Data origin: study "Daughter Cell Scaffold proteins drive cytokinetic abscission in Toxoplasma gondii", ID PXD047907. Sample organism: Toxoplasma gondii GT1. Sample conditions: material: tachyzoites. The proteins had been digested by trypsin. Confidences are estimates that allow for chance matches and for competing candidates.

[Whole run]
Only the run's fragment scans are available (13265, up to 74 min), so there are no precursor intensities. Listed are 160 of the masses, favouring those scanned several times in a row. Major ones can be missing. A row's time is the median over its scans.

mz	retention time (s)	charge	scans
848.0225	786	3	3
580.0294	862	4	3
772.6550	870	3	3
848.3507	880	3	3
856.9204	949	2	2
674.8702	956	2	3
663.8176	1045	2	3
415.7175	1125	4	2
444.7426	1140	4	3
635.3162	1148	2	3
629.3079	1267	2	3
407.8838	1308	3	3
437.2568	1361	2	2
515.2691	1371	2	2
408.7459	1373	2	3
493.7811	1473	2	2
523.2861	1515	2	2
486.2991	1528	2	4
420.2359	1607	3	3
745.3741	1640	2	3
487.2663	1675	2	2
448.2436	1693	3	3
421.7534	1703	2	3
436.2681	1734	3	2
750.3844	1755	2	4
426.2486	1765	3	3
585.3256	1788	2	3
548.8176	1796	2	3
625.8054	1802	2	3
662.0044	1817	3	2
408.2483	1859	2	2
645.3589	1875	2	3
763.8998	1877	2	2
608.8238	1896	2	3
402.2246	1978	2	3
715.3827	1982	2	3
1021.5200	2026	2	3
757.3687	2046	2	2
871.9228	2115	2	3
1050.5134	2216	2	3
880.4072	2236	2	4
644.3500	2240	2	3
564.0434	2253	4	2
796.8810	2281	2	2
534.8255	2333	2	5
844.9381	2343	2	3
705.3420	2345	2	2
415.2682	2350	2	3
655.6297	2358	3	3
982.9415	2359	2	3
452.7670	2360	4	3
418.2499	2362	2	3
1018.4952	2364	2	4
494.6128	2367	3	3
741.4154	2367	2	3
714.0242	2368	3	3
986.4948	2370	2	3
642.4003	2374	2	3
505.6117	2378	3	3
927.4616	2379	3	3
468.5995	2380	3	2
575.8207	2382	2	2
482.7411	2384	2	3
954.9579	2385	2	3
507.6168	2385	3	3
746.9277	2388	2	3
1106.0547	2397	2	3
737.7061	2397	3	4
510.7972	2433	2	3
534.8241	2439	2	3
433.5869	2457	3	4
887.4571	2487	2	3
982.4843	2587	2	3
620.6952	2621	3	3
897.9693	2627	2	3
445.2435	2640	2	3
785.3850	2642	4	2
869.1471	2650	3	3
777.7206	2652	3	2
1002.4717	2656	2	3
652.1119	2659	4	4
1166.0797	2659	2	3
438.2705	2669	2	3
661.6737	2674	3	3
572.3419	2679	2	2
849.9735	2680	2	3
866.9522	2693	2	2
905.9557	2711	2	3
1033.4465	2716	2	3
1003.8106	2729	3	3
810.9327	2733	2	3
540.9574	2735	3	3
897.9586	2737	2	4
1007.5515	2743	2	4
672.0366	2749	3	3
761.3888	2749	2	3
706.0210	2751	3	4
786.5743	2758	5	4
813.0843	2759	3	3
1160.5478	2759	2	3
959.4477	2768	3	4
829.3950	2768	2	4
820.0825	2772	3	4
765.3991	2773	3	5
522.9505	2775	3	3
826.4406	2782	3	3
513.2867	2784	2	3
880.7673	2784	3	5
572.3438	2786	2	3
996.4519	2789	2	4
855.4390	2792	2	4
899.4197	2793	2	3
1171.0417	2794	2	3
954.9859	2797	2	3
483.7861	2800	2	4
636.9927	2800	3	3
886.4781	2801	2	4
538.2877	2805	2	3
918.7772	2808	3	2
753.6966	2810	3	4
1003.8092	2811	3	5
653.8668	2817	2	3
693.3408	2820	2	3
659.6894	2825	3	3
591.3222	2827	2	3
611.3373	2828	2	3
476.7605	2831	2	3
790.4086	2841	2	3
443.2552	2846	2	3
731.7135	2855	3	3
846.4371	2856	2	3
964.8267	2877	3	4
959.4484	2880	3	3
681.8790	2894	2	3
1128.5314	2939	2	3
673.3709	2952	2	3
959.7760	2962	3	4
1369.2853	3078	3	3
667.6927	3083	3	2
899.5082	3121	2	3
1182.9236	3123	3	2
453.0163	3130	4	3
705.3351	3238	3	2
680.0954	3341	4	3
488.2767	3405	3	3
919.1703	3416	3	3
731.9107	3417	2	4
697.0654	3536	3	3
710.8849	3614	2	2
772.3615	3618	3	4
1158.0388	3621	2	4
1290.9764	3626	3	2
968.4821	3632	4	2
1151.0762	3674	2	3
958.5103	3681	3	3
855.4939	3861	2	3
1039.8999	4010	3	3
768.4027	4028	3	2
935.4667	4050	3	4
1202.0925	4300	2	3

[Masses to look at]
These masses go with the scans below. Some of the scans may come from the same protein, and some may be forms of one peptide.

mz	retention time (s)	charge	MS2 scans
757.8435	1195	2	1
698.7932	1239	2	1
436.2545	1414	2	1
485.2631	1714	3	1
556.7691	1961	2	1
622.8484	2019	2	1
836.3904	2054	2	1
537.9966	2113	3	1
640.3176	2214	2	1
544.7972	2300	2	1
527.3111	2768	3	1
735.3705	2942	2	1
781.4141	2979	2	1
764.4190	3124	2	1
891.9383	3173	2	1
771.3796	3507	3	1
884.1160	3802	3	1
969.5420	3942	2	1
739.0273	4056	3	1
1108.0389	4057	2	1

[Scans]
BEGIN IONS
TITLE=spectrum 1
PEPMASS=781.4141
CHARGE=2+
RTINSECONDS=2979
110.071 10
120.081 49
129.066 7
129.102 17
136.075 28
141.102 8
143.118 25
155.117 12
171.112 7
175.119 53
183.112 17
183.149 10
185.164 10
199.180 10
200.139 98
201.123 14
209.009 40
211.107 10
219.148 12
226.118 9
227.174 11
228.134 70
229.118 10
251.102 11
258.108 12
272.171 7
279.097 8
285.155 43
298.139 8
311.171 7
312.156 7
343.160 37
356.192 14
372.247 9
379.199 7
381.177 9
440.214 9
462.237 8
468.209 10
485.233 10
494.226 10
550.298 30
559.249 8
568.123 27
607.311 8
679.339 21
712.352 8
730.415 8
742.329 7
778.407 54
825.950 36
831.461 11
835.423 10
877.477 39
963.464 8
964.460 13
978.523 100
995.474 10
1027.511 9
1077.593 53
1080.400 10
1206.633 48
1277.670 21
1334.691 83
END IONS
Peptide: NLGAEVTVVEFLDR - confident, 99%
From: Dihydrolipoyl dehydrogenase (TGGT1_206470, A0A125YH62)
Ions assigned: imm(F) 120.081; internal-GA 129.066; internal-LG-CO 143.118; internal-LG 171.112; y1 175.119; internal-VT-H2O 183.112; a2 200.139; internal-VT 201.123; b2-NH3 211.107; b2 228.134; internal-EV 229.118; internal-GAE 258.108; b3 285.155; b4 356.192; b5-NH3 468.209; b5 485.233; y4 550.298; y5 679.339; y6 778.407; y7 877.477; y8 978.523; y9 1077.593; y10 1206.633; y11 1277.670; y12 1334.691

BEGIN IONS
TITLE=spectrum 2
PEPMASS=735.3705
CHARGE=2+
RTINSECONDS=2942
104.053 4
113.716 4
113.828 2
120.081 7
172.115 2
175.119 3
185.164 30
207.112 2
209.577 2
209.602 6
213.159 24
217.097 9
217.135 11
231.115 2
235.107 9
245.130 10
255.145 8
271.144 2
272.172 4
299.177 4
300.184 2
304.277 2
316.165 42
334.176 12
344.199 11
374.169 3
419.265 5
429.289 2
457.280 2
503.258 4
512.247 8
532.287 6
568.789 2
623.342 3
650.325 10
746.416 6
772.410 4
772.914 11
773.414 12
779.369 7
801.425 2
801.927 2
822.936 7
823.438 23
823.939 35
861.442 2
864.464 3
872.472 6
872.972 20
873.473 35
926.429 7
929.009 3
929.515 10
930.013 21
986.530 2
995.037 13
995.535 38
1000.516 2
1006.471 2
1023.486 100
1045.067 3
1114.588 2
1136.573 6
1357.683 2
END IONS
Peptide: FSVIPFEFGSSPR - confident, 99%
From: Rhoptry protein ROP10 (TGGT1_315490, S7VV52)
Ions assigned: imm(F) 120.081; y1 175.119; a2 207.112; b2-H2O 217.097; b2 235.107; y2-NH3 255.145; y2 272.172; b3-H2O 316.165; b3 334.176; internal-PFE 374.169; y5 503.258; y9++ 512.247; y10++ 568.789; y6 650.325; y7 779.369; y8 926.429; y9 1023.486; y10 1136.573
Apparently also in the isolation window: LVMLVTGIENIRDTIPYPR/3 at m/z 734.08, with b2 213.159; b3 344.199; b4 457.280; y4 532.287; y6 746.416; y7 861.442

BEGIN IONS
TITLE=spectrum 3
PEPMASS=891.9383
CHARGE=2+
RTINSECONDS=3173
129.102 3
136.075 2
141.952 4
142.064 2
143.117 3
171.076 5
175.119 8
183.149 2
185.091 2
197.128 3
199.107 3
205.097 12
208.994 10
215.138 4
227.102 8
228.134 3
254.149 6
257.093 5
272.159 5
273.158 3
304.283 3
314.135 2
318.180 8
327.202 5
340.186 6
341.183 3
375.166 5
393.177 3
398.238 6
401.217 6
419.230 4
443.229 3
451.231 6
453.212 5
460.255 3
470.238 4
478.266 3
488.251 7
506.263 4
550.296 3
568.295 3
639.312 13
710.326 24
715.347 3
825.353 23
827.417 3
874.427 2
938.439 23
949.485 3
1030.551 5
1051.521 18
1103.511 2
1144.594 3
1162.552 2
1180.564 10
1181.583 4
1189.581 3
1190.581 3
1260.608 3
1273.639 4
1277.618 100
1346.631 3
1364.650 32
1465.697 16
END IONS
Peptide: FGLTSPELLDC(cam)VFER - confident, 99%
From: Putative GAMM1 protein (TGGT1_315250, S7UMB6)
Ions assigned: y1 175.119; internal-SP 185.091; internal-LT-H2O 197.128; internal-PE-CO 199.107; b2 205.097; internal-LT 215.138; internal-PE 227.102; internal-GLT-H2O 254.149; internal-GLT 272.159; internal-SPE 314.135; b3 318.180; internal-PEL 340.186; b4-H2O 401.217; b4 419.230; y3 451.231; a5 478.266; b5-H2O 488.251; b5 506.263; y4 550.296; internal-PELLD 568.295; y10++ 639.312; y5 710.326; y6 825.353; y7 938.439; y8 1051.521; y9-H2O 1162.552; y9 1180.564; y10 1277.618; y11-H2O 1346.631; y11 1364.650; y12 1465.697

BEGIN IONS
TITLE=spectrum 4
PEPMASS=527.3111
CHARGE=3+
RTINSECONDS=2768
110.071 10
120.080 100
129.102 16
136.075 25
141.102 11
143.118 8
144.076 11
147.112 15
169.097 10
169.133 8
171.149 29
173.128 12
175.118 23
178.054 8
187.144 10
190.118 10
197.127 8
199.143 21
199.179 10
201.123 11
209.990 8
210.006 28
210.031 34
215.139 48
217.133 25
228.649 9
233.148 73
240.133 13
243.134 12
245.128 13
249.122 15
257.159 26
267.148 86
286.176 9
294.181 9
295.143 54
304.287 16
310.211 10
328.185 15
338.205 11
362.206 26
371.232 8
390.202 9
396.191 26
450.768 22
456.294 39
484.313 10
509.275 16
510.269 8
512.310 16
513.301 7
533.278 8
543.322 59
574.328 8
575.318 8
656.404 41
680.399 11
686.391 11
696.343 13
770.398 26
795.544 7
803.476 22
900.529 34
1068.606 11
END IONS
Peptide: VVEIAPAPFLSPALR - confident, 99%
From: pyruvate carboxylase (TGGT1_284190, S7UMR6)
Ions assigned: imm(F) 120.080; a2 171.149; y1 175.118; b2 199.143; y4++ 228.649; internal-APA 240.133; b3 328.185; y8++ 450.768; y4 456.294; a5 484.313; b5 512.310; y5 543.322; y6 656.404; b7 680.399; y7 803.476; y8 900.529; y10 1068.606

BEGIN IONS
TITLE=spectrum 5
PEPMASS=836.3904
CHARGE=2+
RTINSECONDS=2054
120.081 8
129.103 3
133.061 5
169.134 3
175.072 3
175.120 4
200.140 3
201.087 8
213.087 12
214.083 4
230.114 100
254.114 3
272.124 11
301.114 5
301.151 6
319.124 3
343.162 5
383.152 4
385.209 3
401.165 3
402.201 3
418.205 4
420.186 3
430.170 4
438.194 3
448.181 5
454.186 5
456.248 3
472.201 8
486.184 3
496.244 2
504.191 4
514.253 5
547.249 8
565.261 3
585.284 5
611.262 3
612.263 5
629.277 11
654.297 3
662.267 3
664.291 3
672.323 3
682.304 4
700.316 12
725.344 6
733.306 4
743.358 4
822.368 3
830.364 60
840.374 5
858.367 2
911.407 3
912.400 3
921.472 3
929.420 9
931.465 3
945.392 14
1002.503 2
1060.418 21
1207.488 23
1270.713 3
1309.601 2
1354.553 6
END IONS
Peptide: EAAEAIGTPVSTEDAPN - confident, 99%
From: Rhoptry protein ROP10 (TGGT1_315490, S7VV52)
Ions assigned: y1 133.061; b2 201.087; y2-NH3 213.087; y2 230.114; b3-H2O 254.114; b3 272.124; y3 301.151; internal-AAEA 343.162; b4-H2O 383.152; internal-AEAI 385.209; b4 401.165; b5 472.201; internal-PVSTE 514.253; b6 585.284; internal-PVSTED 629.277; b8-H2O 725.344; y7 733.306; b8 743.358; y9-H2O 911.407; y9-NH3 912.400; b10-H2O 921.472; y9 929.420
Apparently also in the isolation window: SSGSFFDDPADENER/2 at m/z 836.84, with b2 175.072; y1 175.120; b4 319.124; y3 418.205; y4 547.249; y7 830.364; y8 945.392; y9 1060.418; y10 1207.488; y11 1354.553

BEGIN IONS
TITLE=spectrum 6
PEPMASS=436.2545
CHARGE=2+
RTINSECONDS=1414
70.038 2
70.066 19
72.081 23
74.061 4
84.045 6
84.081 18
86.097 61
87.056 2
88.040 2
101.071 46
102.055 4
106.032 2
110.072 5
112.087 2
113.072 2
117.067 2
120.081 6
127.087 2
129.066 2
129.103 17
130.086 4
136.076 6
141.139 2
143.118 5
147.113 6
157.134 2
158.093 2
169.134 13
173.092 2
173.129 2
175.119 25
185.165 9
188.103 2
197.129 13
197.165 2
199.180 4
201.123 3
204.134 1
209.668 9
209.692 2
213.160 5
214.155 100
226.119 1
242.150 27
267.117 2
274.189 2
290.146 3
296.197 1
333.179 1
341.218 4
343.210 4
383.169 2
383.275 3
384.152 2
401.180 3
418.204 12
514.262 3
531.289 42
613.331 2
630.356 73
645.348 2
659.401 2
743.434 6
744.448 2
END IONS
Peptide: QLVENLR - unlikely, 35%
From: Putative kelch repeat protein (TGGT1_286240, A0A125YGP0), if the peptide is right
Ions assigned: imm(V) 72.081; imm(E-H2O) 84.045; imm(L/I) 86.097; imm(N) 87.056; a1 101.071; imm(E) 102.055; imm(R-NH3) 112.087; y1-NH3 158.093; y1 175.119; internal-LV-CO 185.165; internal-LV 213.160; a2 214.155; b2 242.150; b3 341.218; y4-NH3 514.262; y4 531.289; y5-NH3 613.331; y5 630.356; y6 743.434

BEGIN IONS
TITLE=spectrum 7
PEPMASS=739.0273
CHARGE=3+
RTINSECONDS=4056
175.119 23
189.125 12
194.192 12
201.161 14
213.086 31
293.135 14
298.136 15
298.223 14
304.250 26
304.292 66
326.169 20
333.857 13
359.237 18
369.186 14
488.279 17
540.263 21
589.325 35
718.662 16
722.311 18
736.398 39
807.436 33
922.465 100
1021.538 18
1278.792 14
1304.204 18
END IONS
Peptide: VFSDC(cam)LFPDLVDAFTEAIR - confident, 99%
From: lipoate--protein ligase (TGGT1_271820, S7V4K7)
Ions assigned: y1 175.119; internal-PD 213.086; internal-PDL 326.169; y3 359.237; y4 488.279; internal-PDLVD 540.263; y5 589.325; b6 722.311; y6 736.398; y7 807.436; y8 922.465; y9 1021.538

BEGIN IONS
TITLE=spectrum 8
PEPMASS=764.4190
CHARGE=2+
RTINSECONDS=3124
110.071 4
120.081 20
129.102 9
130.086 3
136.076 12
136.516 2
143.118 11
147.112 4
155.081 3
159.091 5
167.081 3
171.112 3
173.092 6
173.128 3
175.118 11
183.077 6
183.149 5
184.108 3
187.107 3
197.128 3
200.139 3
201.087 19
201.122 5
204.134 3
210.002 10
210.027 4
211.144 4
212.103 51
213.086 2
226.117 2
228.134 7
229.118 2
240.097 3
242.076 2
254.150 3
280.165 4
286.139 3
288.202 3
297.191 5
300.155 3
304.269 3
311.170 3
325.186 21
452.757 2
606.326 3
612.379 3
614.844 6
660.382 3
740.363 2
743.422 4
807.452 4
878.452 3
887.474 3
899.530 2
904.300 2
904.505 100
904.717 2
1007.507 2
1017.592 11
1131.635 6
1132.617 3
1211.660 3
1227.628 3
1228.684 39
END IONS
Peptide: EAVPNIPFQMLLR - confident, 99%
From: pyruvate carboxylase (TGGT1_284190, S7UMR6)
Ions assigned: imm(F) 120.081; internal-AV-CO 143.118; internal-AV 171.112; a2 173.092; y1 175.118; b2-H2O 183.077; internal-IP-CO 183.149; internal-PN-CO 184.108; internal-VP 197.128; internal-NI-CO 200.139; b2 201.087; internal-IP 211.144; internal-PN 212.103; internal-NI 228.134; y2 288.202; b3 300.155; internal-VPN 311.170; internal-PNI 325.186; y7++ 452.757; b6-H2O 606.326; y10++ 614.844; y5 660.382; y6 807.452; y7-NH3 887.474; y7 904.505; y8 1017.592; y9 1131.635; y10-NH3 1211.660; y10 1228.684

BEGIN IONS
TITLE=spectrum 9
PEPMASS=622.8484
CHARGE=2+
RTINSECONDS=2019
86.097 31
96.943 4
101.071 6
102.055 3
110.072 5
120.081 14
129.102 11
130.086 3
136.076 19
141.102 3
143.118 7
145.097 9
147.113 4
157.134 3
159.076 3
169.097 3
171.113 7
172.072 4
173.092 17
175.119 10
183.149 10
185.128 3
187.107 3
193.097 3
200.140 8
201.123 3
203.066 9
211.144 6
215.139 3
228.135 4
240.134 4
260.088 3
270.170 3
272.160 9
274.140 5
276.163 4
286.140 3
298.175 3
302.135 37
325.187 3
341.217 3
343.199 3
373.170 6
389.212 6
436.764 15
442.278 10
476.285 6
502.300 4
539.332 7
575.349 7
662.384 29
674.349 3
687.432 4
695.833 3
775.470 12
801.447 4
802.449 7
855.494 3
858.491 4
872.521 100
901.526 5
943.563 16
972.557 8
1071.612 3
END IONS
Peptide: SDVAPLSVSTIR - confident, 99%
From: Rhoptry protein ROP10 (TGGT1_315490, S7VV52)
Ions assigned: imm(L/I) 86.097; internal-AP-CO 141.102; internal-VA-CO 143.118; internal-AP 169.097; internal-VA 171.113; y1 175.119; internal-PL-CO 183.149; internal-SV 187.107; internal-LS 201.123; b2 203.066; internal-PL 211.144; internal-TI 215.139; a3 274.140; internal-DVA 286.140; internal-PLS 298.175; b3 302.135; b4 373.170; y8++ 436.764; y4 476.285; y5 575.349; y6 662.384; y7 775.470; y8-NH3 855.494; y8 872.521; y9 943.563

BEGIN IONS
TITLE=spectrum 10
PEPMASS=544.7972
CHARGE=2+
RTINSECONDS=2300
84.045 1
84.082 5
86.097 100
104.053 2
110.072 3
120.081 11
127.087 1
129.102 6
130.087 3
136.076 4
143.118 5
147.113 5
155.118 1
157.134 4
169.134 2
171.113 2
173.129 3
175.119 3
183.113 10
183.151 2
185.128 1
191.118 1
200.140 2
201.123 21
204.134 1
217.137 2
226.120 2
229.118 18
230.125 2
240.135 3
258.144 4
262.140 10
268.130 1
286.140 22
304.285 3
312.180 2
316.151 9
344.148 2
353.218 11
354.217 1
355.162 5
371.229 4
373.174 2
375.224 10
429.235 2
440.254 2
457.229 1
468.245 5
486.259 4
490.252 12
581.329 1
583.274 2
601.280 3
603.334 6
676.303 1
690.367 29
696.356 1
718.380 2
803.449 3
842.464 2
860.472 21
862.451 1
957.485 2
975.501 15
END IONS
Peptide: IDGLSIDIDK - confident, 99%
From: Dihydrolipoyl dehydrogenase (TGGT1_206470, A0A125YH62)
Ions assigned: imm(K-NH3) 84.082; imm(L/I) 86.097; y1-H2O 129.102; y1-NH3 130.087; internal-GL-CO 143.118; y1 147.113; internal-GL 171.113; a2 201.123; b2 229.118; a3 258.144; y2 262.140; b3-H2O 268.130; b3 286.140; internal-SID 316.151; internal-DID 344.148; internal-GLSI 371.229; internal-DGLS 373.174; y3 375.224; internal-LSID 429.235; internal-IDID 457.229; b5-H2O 468.245; b5 486.259; y4 490.252; b6-H2O 581.329; y5 603.334; y6 690.367; b7-H2O 696.356; y7 803.449; y8-H2O 842.464; y8 860.472; y9-H2O 957.485; y9 975.501

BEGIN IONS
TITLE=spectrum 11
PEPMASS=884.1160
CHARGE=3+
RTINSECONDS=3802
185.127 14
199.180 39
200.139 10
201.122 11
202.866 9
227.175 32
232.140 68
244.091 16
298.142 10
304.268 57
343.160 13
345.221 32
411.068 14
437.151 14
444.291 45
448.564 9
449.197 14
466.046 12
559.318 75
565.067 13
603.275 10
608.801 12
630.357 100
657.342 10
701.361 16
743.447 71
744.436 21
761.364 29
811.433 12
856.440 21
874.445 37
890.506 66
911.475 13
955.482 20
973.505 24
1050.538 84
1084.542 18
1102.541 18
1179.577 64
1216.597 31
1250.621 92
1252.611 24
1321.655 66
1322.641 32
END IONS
Peptide: ILSSASSDIVENLAAEC(cam)FLADVLGR - confident, 99%
From: lipoate--protein ligase (TGGT1_271820, S7V4K7)
Ions assigned: internal-LA 185.127; a2 199.180; internal-LS 201.122; b2 227.175; y2 232.140; internal-EN 244.091; internal-VEN 343.160; y3 345.221; y4 444.291; b6 559.318; y6 630.357; y7 743.447; b8 761.364; b9-H2O 856.440; b9 874.445; y8 890.506; b10 973.505; y9 1050.538; b11-H2O 1084.542; b11 1102.541; y10 1179.577; b12 1216.597; y11 1250.621; y12 1321.655

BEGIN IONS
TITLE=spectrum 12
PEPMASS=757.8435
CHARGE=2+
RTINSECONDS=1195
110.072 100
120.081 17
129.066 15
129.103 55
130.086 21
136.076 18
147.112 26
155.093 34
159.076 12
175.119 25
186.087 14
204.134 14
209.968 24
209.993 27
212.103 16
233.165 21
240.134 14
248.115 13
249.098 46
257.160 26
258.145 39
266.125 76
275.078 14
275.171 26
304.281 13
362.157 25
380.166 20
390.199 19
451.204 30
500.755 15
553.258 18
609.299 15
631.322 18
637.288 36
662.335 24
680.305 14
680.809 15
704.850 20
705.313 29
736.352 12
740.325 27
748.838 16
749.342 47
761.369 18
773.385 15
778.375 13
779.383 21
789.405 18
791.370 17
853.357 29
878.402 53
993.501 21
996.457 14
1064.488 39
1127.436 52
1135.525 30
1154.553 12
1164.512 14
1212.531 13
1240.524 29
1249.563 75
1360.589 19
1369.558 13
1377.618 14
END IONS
Peptide: HQNAWSEC(cam)NIQK - confident, 99%
From: lipoate--protein ligase (TGGT1_271820, S7V4K7)
Ions assigned: imm(H) 110.072; y1-H2O 129.103; y1-NH3 130.086; y1 147.112; internal-NA 186.087; b2-H2O 248.115; b2-NH3 249.098; y2-H2O 257.160; y2-NH3 258.145; b2 266.125; internal-C(cam)N 275.078; y2 275.171; b3-H2O 362.157; b3 380.166; b4 451.204; b5 637.288; y5 662.335; y11-H2O++ 680.305; y11-NH3++ 680.809; precursor-H2O++ 748.838; y6 791.370; b7 853.357; y7 878.402; y8 1064.488; b9 1127.436; y9 1135.525; b10 1240.524; y10 1249.563; y11-NH3 1360.589; y11 1377.618

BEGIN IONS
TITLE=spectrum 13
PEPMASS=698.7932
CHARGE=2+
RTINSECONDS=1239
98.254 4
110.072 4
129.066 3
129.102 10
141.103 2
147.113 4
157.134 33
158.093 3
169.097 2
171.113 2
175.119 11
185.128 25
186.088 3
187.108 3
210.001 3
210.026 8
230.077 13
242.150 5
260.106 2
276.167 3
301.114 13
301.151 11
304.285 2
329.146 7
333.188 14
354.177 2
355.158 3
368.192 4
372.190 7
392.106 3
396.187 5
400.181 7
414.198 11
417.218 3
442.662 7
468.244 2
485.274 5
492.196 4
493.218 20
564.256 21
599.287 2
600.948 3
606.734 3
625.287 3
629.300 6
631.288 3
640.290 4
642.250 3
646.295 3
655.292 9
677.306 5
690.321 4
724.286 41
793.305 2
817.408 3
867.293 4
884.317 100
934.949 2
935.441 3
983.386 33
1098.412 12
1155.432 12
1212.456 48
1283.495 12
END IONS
Peptide: LAGGDVC(cam)C(cam)AC(cam)GTR - confident, 99%
From: RBR-type E3 ubiquitin transferase (TGGT1_235980, S7VZL2)
Ions assigned: internal-AG 129.066; a2 157.134; y1-NH3 158.093; y1 175.119; b2 185.128; internal-AGG 186.088; internal-GGD 230.077; b3 242.150; internal-VC(cam) 260.106; y2 276.167; internal-AGGD 301.114; internal-GGDV 329.146; y3 333.188; internal-C(cam)C(cam)A 392.106; b5-H2O 396.187; b5 414.198; y7++ 442.662; y8++ 492.196; y4 493.218; y5 564.256; y11++ 606.734; y12++ 642.250; b7-H2O 655.292; y6 724.286; y7-NH3 867.293; y7 884.317; y8 983.386; y9 1098.412; y10 1155.432; y11 1212.456; y12 1283.495

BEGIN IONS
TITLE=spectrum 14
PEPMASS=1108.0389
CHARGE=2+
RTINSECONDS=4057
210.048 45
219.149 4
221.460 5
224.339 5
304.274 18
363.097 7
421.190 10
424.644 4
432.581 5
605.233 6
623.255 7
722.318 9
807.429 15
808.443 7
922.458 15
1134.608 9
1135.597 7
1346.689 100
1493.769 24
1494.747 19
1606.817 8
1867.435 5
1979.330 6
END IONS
The same neutral mass as scan 7, in a different charge state and at about the same time. Recurring here: that scan's b6, y7 and y8.
Peptide: VFSDC(cam)LFPDLVDAFTEAIR - probable, 90%
From: lipoate--protein ligase (TGGT1_271820, S7V4K7)
Ions assigned: a2 219.149; internal-SDC(cam) 363.097; internal-C(cam)LF 421.190; b6 722.318; y7 807.429; y8 922.458; y10 1134.608; y12 1346.689; y13 1493.769; y14 1606.817

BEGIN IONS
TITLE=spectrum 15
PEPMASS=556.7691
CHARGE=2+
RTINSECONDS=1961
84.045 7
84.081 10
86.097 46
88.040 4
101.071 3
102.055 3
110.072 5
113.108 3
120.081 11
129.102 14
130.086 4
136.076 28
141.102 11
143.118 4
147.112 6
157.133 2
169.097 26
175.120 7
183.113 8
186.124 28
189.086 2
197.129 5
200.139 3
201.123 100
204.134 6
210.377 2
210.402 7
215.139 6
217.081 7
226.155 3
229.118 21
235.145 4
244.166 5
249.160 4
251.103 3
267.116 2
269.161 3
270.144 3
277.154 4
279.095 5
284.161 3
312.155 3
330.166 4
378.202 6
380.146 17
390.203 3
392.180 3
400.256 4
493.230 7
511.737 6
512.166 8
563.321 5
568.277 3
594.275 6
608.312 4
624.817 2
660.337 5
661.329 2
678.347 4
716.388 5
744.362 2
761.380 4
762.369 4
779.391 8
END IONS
Peptide: unknown

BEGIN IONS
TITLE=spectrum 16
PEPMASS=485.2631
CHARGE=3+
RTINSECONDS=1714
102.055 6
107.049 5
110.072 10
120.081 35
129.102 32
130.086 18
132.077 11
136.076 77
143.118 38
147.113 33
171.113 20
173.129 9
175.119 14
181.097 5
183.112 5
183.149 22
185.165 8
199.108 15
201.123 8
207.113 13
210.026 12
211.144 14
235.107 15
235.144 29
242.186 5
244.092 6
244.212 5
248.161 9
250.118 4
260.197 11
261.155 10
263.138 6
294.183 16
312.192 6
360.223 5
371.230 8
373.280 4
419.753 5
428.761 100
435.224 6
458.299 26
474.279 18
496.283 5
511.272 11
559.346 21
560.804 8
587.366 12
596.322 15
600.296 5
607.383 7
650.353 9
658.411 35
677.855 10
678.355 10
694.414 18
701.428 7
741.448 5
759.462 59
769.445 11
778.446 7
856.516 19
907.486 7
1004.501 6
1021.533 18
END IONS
Peptide: VYAVNEKDQLFK - confident, 99%
From: Putative GAMM1 protein (TGGT1_315250, S7UMB6)
Ions assigned: imm(E) 102.055; imm(F) 120.081; y1-H2O 129.102; y1-NH3 130.086; imm(Y) 136.076; y1 147.113; a2 235.144; b2 263.138; y2 294.183; y8++ 511.272; y9++ 560.804; y10++ 596.322; y5 650.353; y11++ 677.855; y11++ isotope 678.355; y6 778.446; y7 907.486; y8-NH3 1004.501; y8 1021.533

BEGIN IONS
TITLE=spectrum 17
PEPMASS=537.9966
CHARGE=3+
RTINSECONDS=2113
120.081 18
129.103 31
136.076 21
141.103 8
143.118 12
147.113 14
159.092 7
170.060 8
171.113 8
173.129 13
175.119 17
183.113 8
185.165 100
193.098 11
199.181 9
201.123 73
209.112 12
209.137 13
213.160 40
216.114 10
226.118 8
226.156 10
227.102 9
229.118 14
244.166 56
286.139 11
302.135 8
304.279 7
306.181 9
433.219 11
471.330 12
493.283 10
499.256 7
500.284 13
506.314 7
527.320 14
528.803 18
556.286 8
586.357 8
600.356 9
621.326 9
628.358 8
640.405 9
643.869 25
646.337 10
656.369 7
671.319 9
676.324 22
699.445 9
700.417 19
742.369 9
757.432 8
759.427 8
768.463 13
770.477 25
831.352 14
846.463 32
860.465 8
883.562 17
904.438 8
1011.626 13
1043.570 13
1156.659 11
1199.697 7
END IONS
Peptide: VIISSTGALALDKVPK - confident, 99%
From: Dihydrolipoyl dehydrogenase (TGGT1_206470, A0A125YH62)
Ions assigned: y1-H2O 129.103; y1 147.113; a2 185.165; b2 213.160; y2-H2O 226.156; y2 244.166; y4 471.330; y10++ 506.314; y5 586.357; y12++ 600.356; y13++ 643.869; y6 699.445; y14++ 700.417; y7 770.477; y8 883.562; y10 1011.626; y12 1199.697

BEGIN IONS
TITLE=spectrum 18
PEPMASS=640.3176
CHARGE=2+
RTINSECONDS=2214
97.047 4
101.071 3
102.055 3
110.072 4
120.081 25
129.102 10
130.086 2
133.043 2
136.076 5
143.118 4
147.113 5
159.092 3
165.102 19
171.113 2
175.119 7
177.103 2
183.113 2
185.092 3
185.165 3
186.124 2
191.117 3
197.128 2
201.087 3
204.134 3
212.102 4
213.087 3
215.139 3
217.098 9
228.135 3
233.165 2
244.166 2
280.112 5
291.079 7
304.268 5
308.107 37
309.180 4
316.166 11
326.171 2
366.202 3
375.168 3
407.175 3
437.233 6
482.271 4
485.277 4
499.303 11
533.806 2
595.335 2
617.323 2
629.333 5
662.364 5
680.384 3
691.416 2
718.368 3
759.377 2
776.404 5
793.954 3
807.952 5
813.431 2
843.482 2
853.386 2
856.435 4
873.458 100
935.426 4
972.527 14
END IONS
Peptide: FC(cam)VPNYPNIR - confident, 99%
From: Dihydrolipoyl dehydrogenase (TGGT1_206470, A0A125YH62)
Ions assigned: imm(F) 120.081; imm(C(cam)) 133.043; imm(Y) 136.076; y1 175.119; internal-VP 197.128; internal-PN 212.102; internal-NI 228.135; a2 280.112; b2 308.107; internal-PNY 375.168; b3 407.175; y7++ 437.233; y4-NH3 482.271; y4 499.303; y5 662.364; y6-NH3 759.377; y6 776.404; y7-NH3 856.435; y7 873.458; y8 972.527

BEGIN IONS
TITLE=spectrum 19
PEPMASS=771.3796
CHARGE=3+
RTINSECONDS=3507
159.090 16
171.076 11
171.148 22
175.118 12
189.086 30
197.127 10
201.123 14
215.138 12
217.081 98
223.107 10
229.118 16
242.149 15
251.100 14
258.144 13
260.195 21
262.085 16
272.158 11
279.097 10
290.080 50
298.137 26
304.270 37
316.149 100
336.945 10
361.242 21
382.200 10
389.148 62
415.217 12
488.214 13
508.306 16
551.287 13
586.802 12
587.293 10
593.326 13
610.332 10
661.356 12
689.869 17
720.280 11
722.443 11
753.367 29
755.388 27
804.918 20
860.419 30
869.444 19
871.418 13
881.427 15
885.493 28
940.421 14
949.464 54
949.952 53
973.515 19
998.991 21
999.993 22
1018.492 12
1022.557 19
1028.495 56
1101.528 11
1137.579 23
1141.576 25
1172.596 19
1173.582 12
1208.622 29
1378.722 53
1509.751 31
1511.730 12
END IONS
Peptide: TDVVC(cam)EVMGLADHYTLFTLK - confident, 99%
From: Putative kelch repeat protein (TGGT1_286240, A0A125YGP0)
Ions assigned: a2 189.086; internal-TL-H2O 197.127; internal-EV-CO 201.123; internal-TL 215.138; b2 217.081; internal-EV 229.118; internal-GLA 242.149; y2 260.195; internal-C(cam)E-CO 262.085; internal-C(cam)E 290.080; b3-H2O 298.137; b3 316.149; y3 361.242; internal-VC(cam)E 389.148; b4 415.217; internal-VVC(cam)E 488.214; y4 508.306; y11++ 661.356; y12++ 689.869; y6 722.443; y13++ 755.388; y14++ 804.918; y15++ 869.444; y7 885.493; y16++ 949.464; y17++ 998.991; y8 1022.557; y9 1137.579; y10 1208.622; y12 1378.722; y13 1509.751
Apparently also in the isolation window: QRVPESYLQAIFQC(cam)FLASR/3 at m/z 771.73, with y1 175.118; y6 753.367; b7 860.419; y7 881.427; y8 1028.495; y9 1141.576; b10 1172.596

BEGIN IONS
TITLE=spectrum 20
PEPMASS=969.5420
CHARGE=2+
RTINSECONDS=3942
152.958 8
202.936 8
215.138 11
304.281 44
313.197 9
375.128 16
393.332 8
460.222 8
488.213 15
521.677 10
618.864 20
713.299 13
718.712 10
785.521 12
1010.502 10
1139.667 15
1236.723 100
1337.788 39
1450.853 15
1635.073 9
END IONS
Peptide: DMAGLLTPPAADLLISALR - probable, 90%
From: pyruvate carboxylase (TGGT1_284190, S7UMR6)
Ions assigned: internal-LT 215.138; b4 375.128; a5 460.222; b5 488.213; y12++ 618.864; y7 785.521; y11 1139.667; y12 1236.723; y14 1450.853

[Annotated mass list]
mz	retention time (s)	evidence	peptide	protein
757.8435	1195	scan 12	HQNAWSEC(cam)NIQK	lipoate--protein ligase (S7V4K7)
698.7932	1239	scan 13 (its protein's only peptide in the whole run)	LAGGDVC(cam)C(cam)AC(cam)GTR	RBR-type E3 ubiquitin transferase (S7VZL2) (rests on one peptide)
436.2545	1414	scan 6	QLVENLR (only a guess)	Putative kelch repeat protein (A0A125YGP0), if the peptide is right
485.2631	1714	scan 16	VYAVNEKDQLFK	Putative GAMM1 protein (S7UMB6)
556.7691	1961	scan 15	unlabelled	-
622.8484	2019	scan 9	SDVAPLSVSTIR	Rhoptry protein ROP10 (S7VV52)
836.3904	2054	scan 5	EAAEAIGTPVSTEDAPN	Rhoptry protein ROP10 (S7VV52)
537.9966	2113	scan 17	VIISSTGALALDKVPK	Dihydrolipoyl dehydrogenase (A0A125YH62)
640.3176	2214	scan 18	FC(cam)VPNYPNIR	Dihydrolipoyl dehydrogenase (A0A125YH62)
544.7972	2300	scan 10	IDGLSIDIDK	Dihydrolipoyl dehydrogenase (A0A125YH62)
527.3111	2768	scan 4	VVEIAPAPFLSPALR	pyruvate carboxylase (S7UMR6)
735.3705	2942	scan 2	FSVIPFEFGSSPR	Rhoptry protein ROP10 (S7VV52)
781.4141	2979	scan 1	NLGAEVTVVEFLDR	Dihydrolipoyl dehydrogenase (A0A125YH62)
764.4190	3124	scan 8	EAVPNIPFQMLLR	pyruvate carboxylase (S7UMR6)
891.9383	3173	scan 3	FGLTSPELLDC(cam)VFER	Putative GAMM1 protein (S7UMB6)
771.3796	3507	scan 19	TDVVC(cam)EVMGLADHYTLFTLK	Putative kelch repeat protein (A0A125YGP0)
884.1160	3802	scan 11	ILSSASSDIVENLAAEC(cam)FLADVLGR	lipoate--protein ligase (S7V4K7)
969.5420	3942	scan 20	DMAGLLTPPAADLLISALR	pyruvate carboxylase (S7UMR6)
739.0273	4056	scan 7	VFSDC(cam)LFPDLVDAFTEAIR	lipoate--protein ligase (S7V4K7)
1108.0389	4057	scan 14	VFSDC(cam)LFPDLVDAFTEAIR	lipoate--protein ligase (S7V4K7)

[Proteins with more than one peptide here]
- Scans 1, 10, 17 and 18: 4 peptides of Dihydrolipoyl dehydrogenase (TGGT1_206470, A0A125YH62). These scans cover residues 120-129, 209-224, 244-257 and 351-360 of its 519 residues.
- Scans 2, 5 and 9: 3 peptides of Rhoptry protein ROP10 (TGGT1_315490, S7VV52). These scans cover residues 318-329, 459-471 and 570-586 of its 586 residues.
- Scans 3 and 16: 2 peptides of Putative GAMM1 protein (TGGT1_315250, S7UMB6). These scans cover residues 337-351 and 522-533 of its 603 residues.
- Scans 4, 8 and 20: 3 peptides of pyruvate carboxylase (TGGT1_284190, S7UMR6). These scans cover residues 447-461, 846-858 and 956-974 of its 1391 residues.
- Scans 7, 11, 12 and 14: 3 peptides of lipoate--protein ligase (TGGT1_271820, S7V4K7). These scans cover residues 105-129, 173-184 and 416-434 of its 476 residues.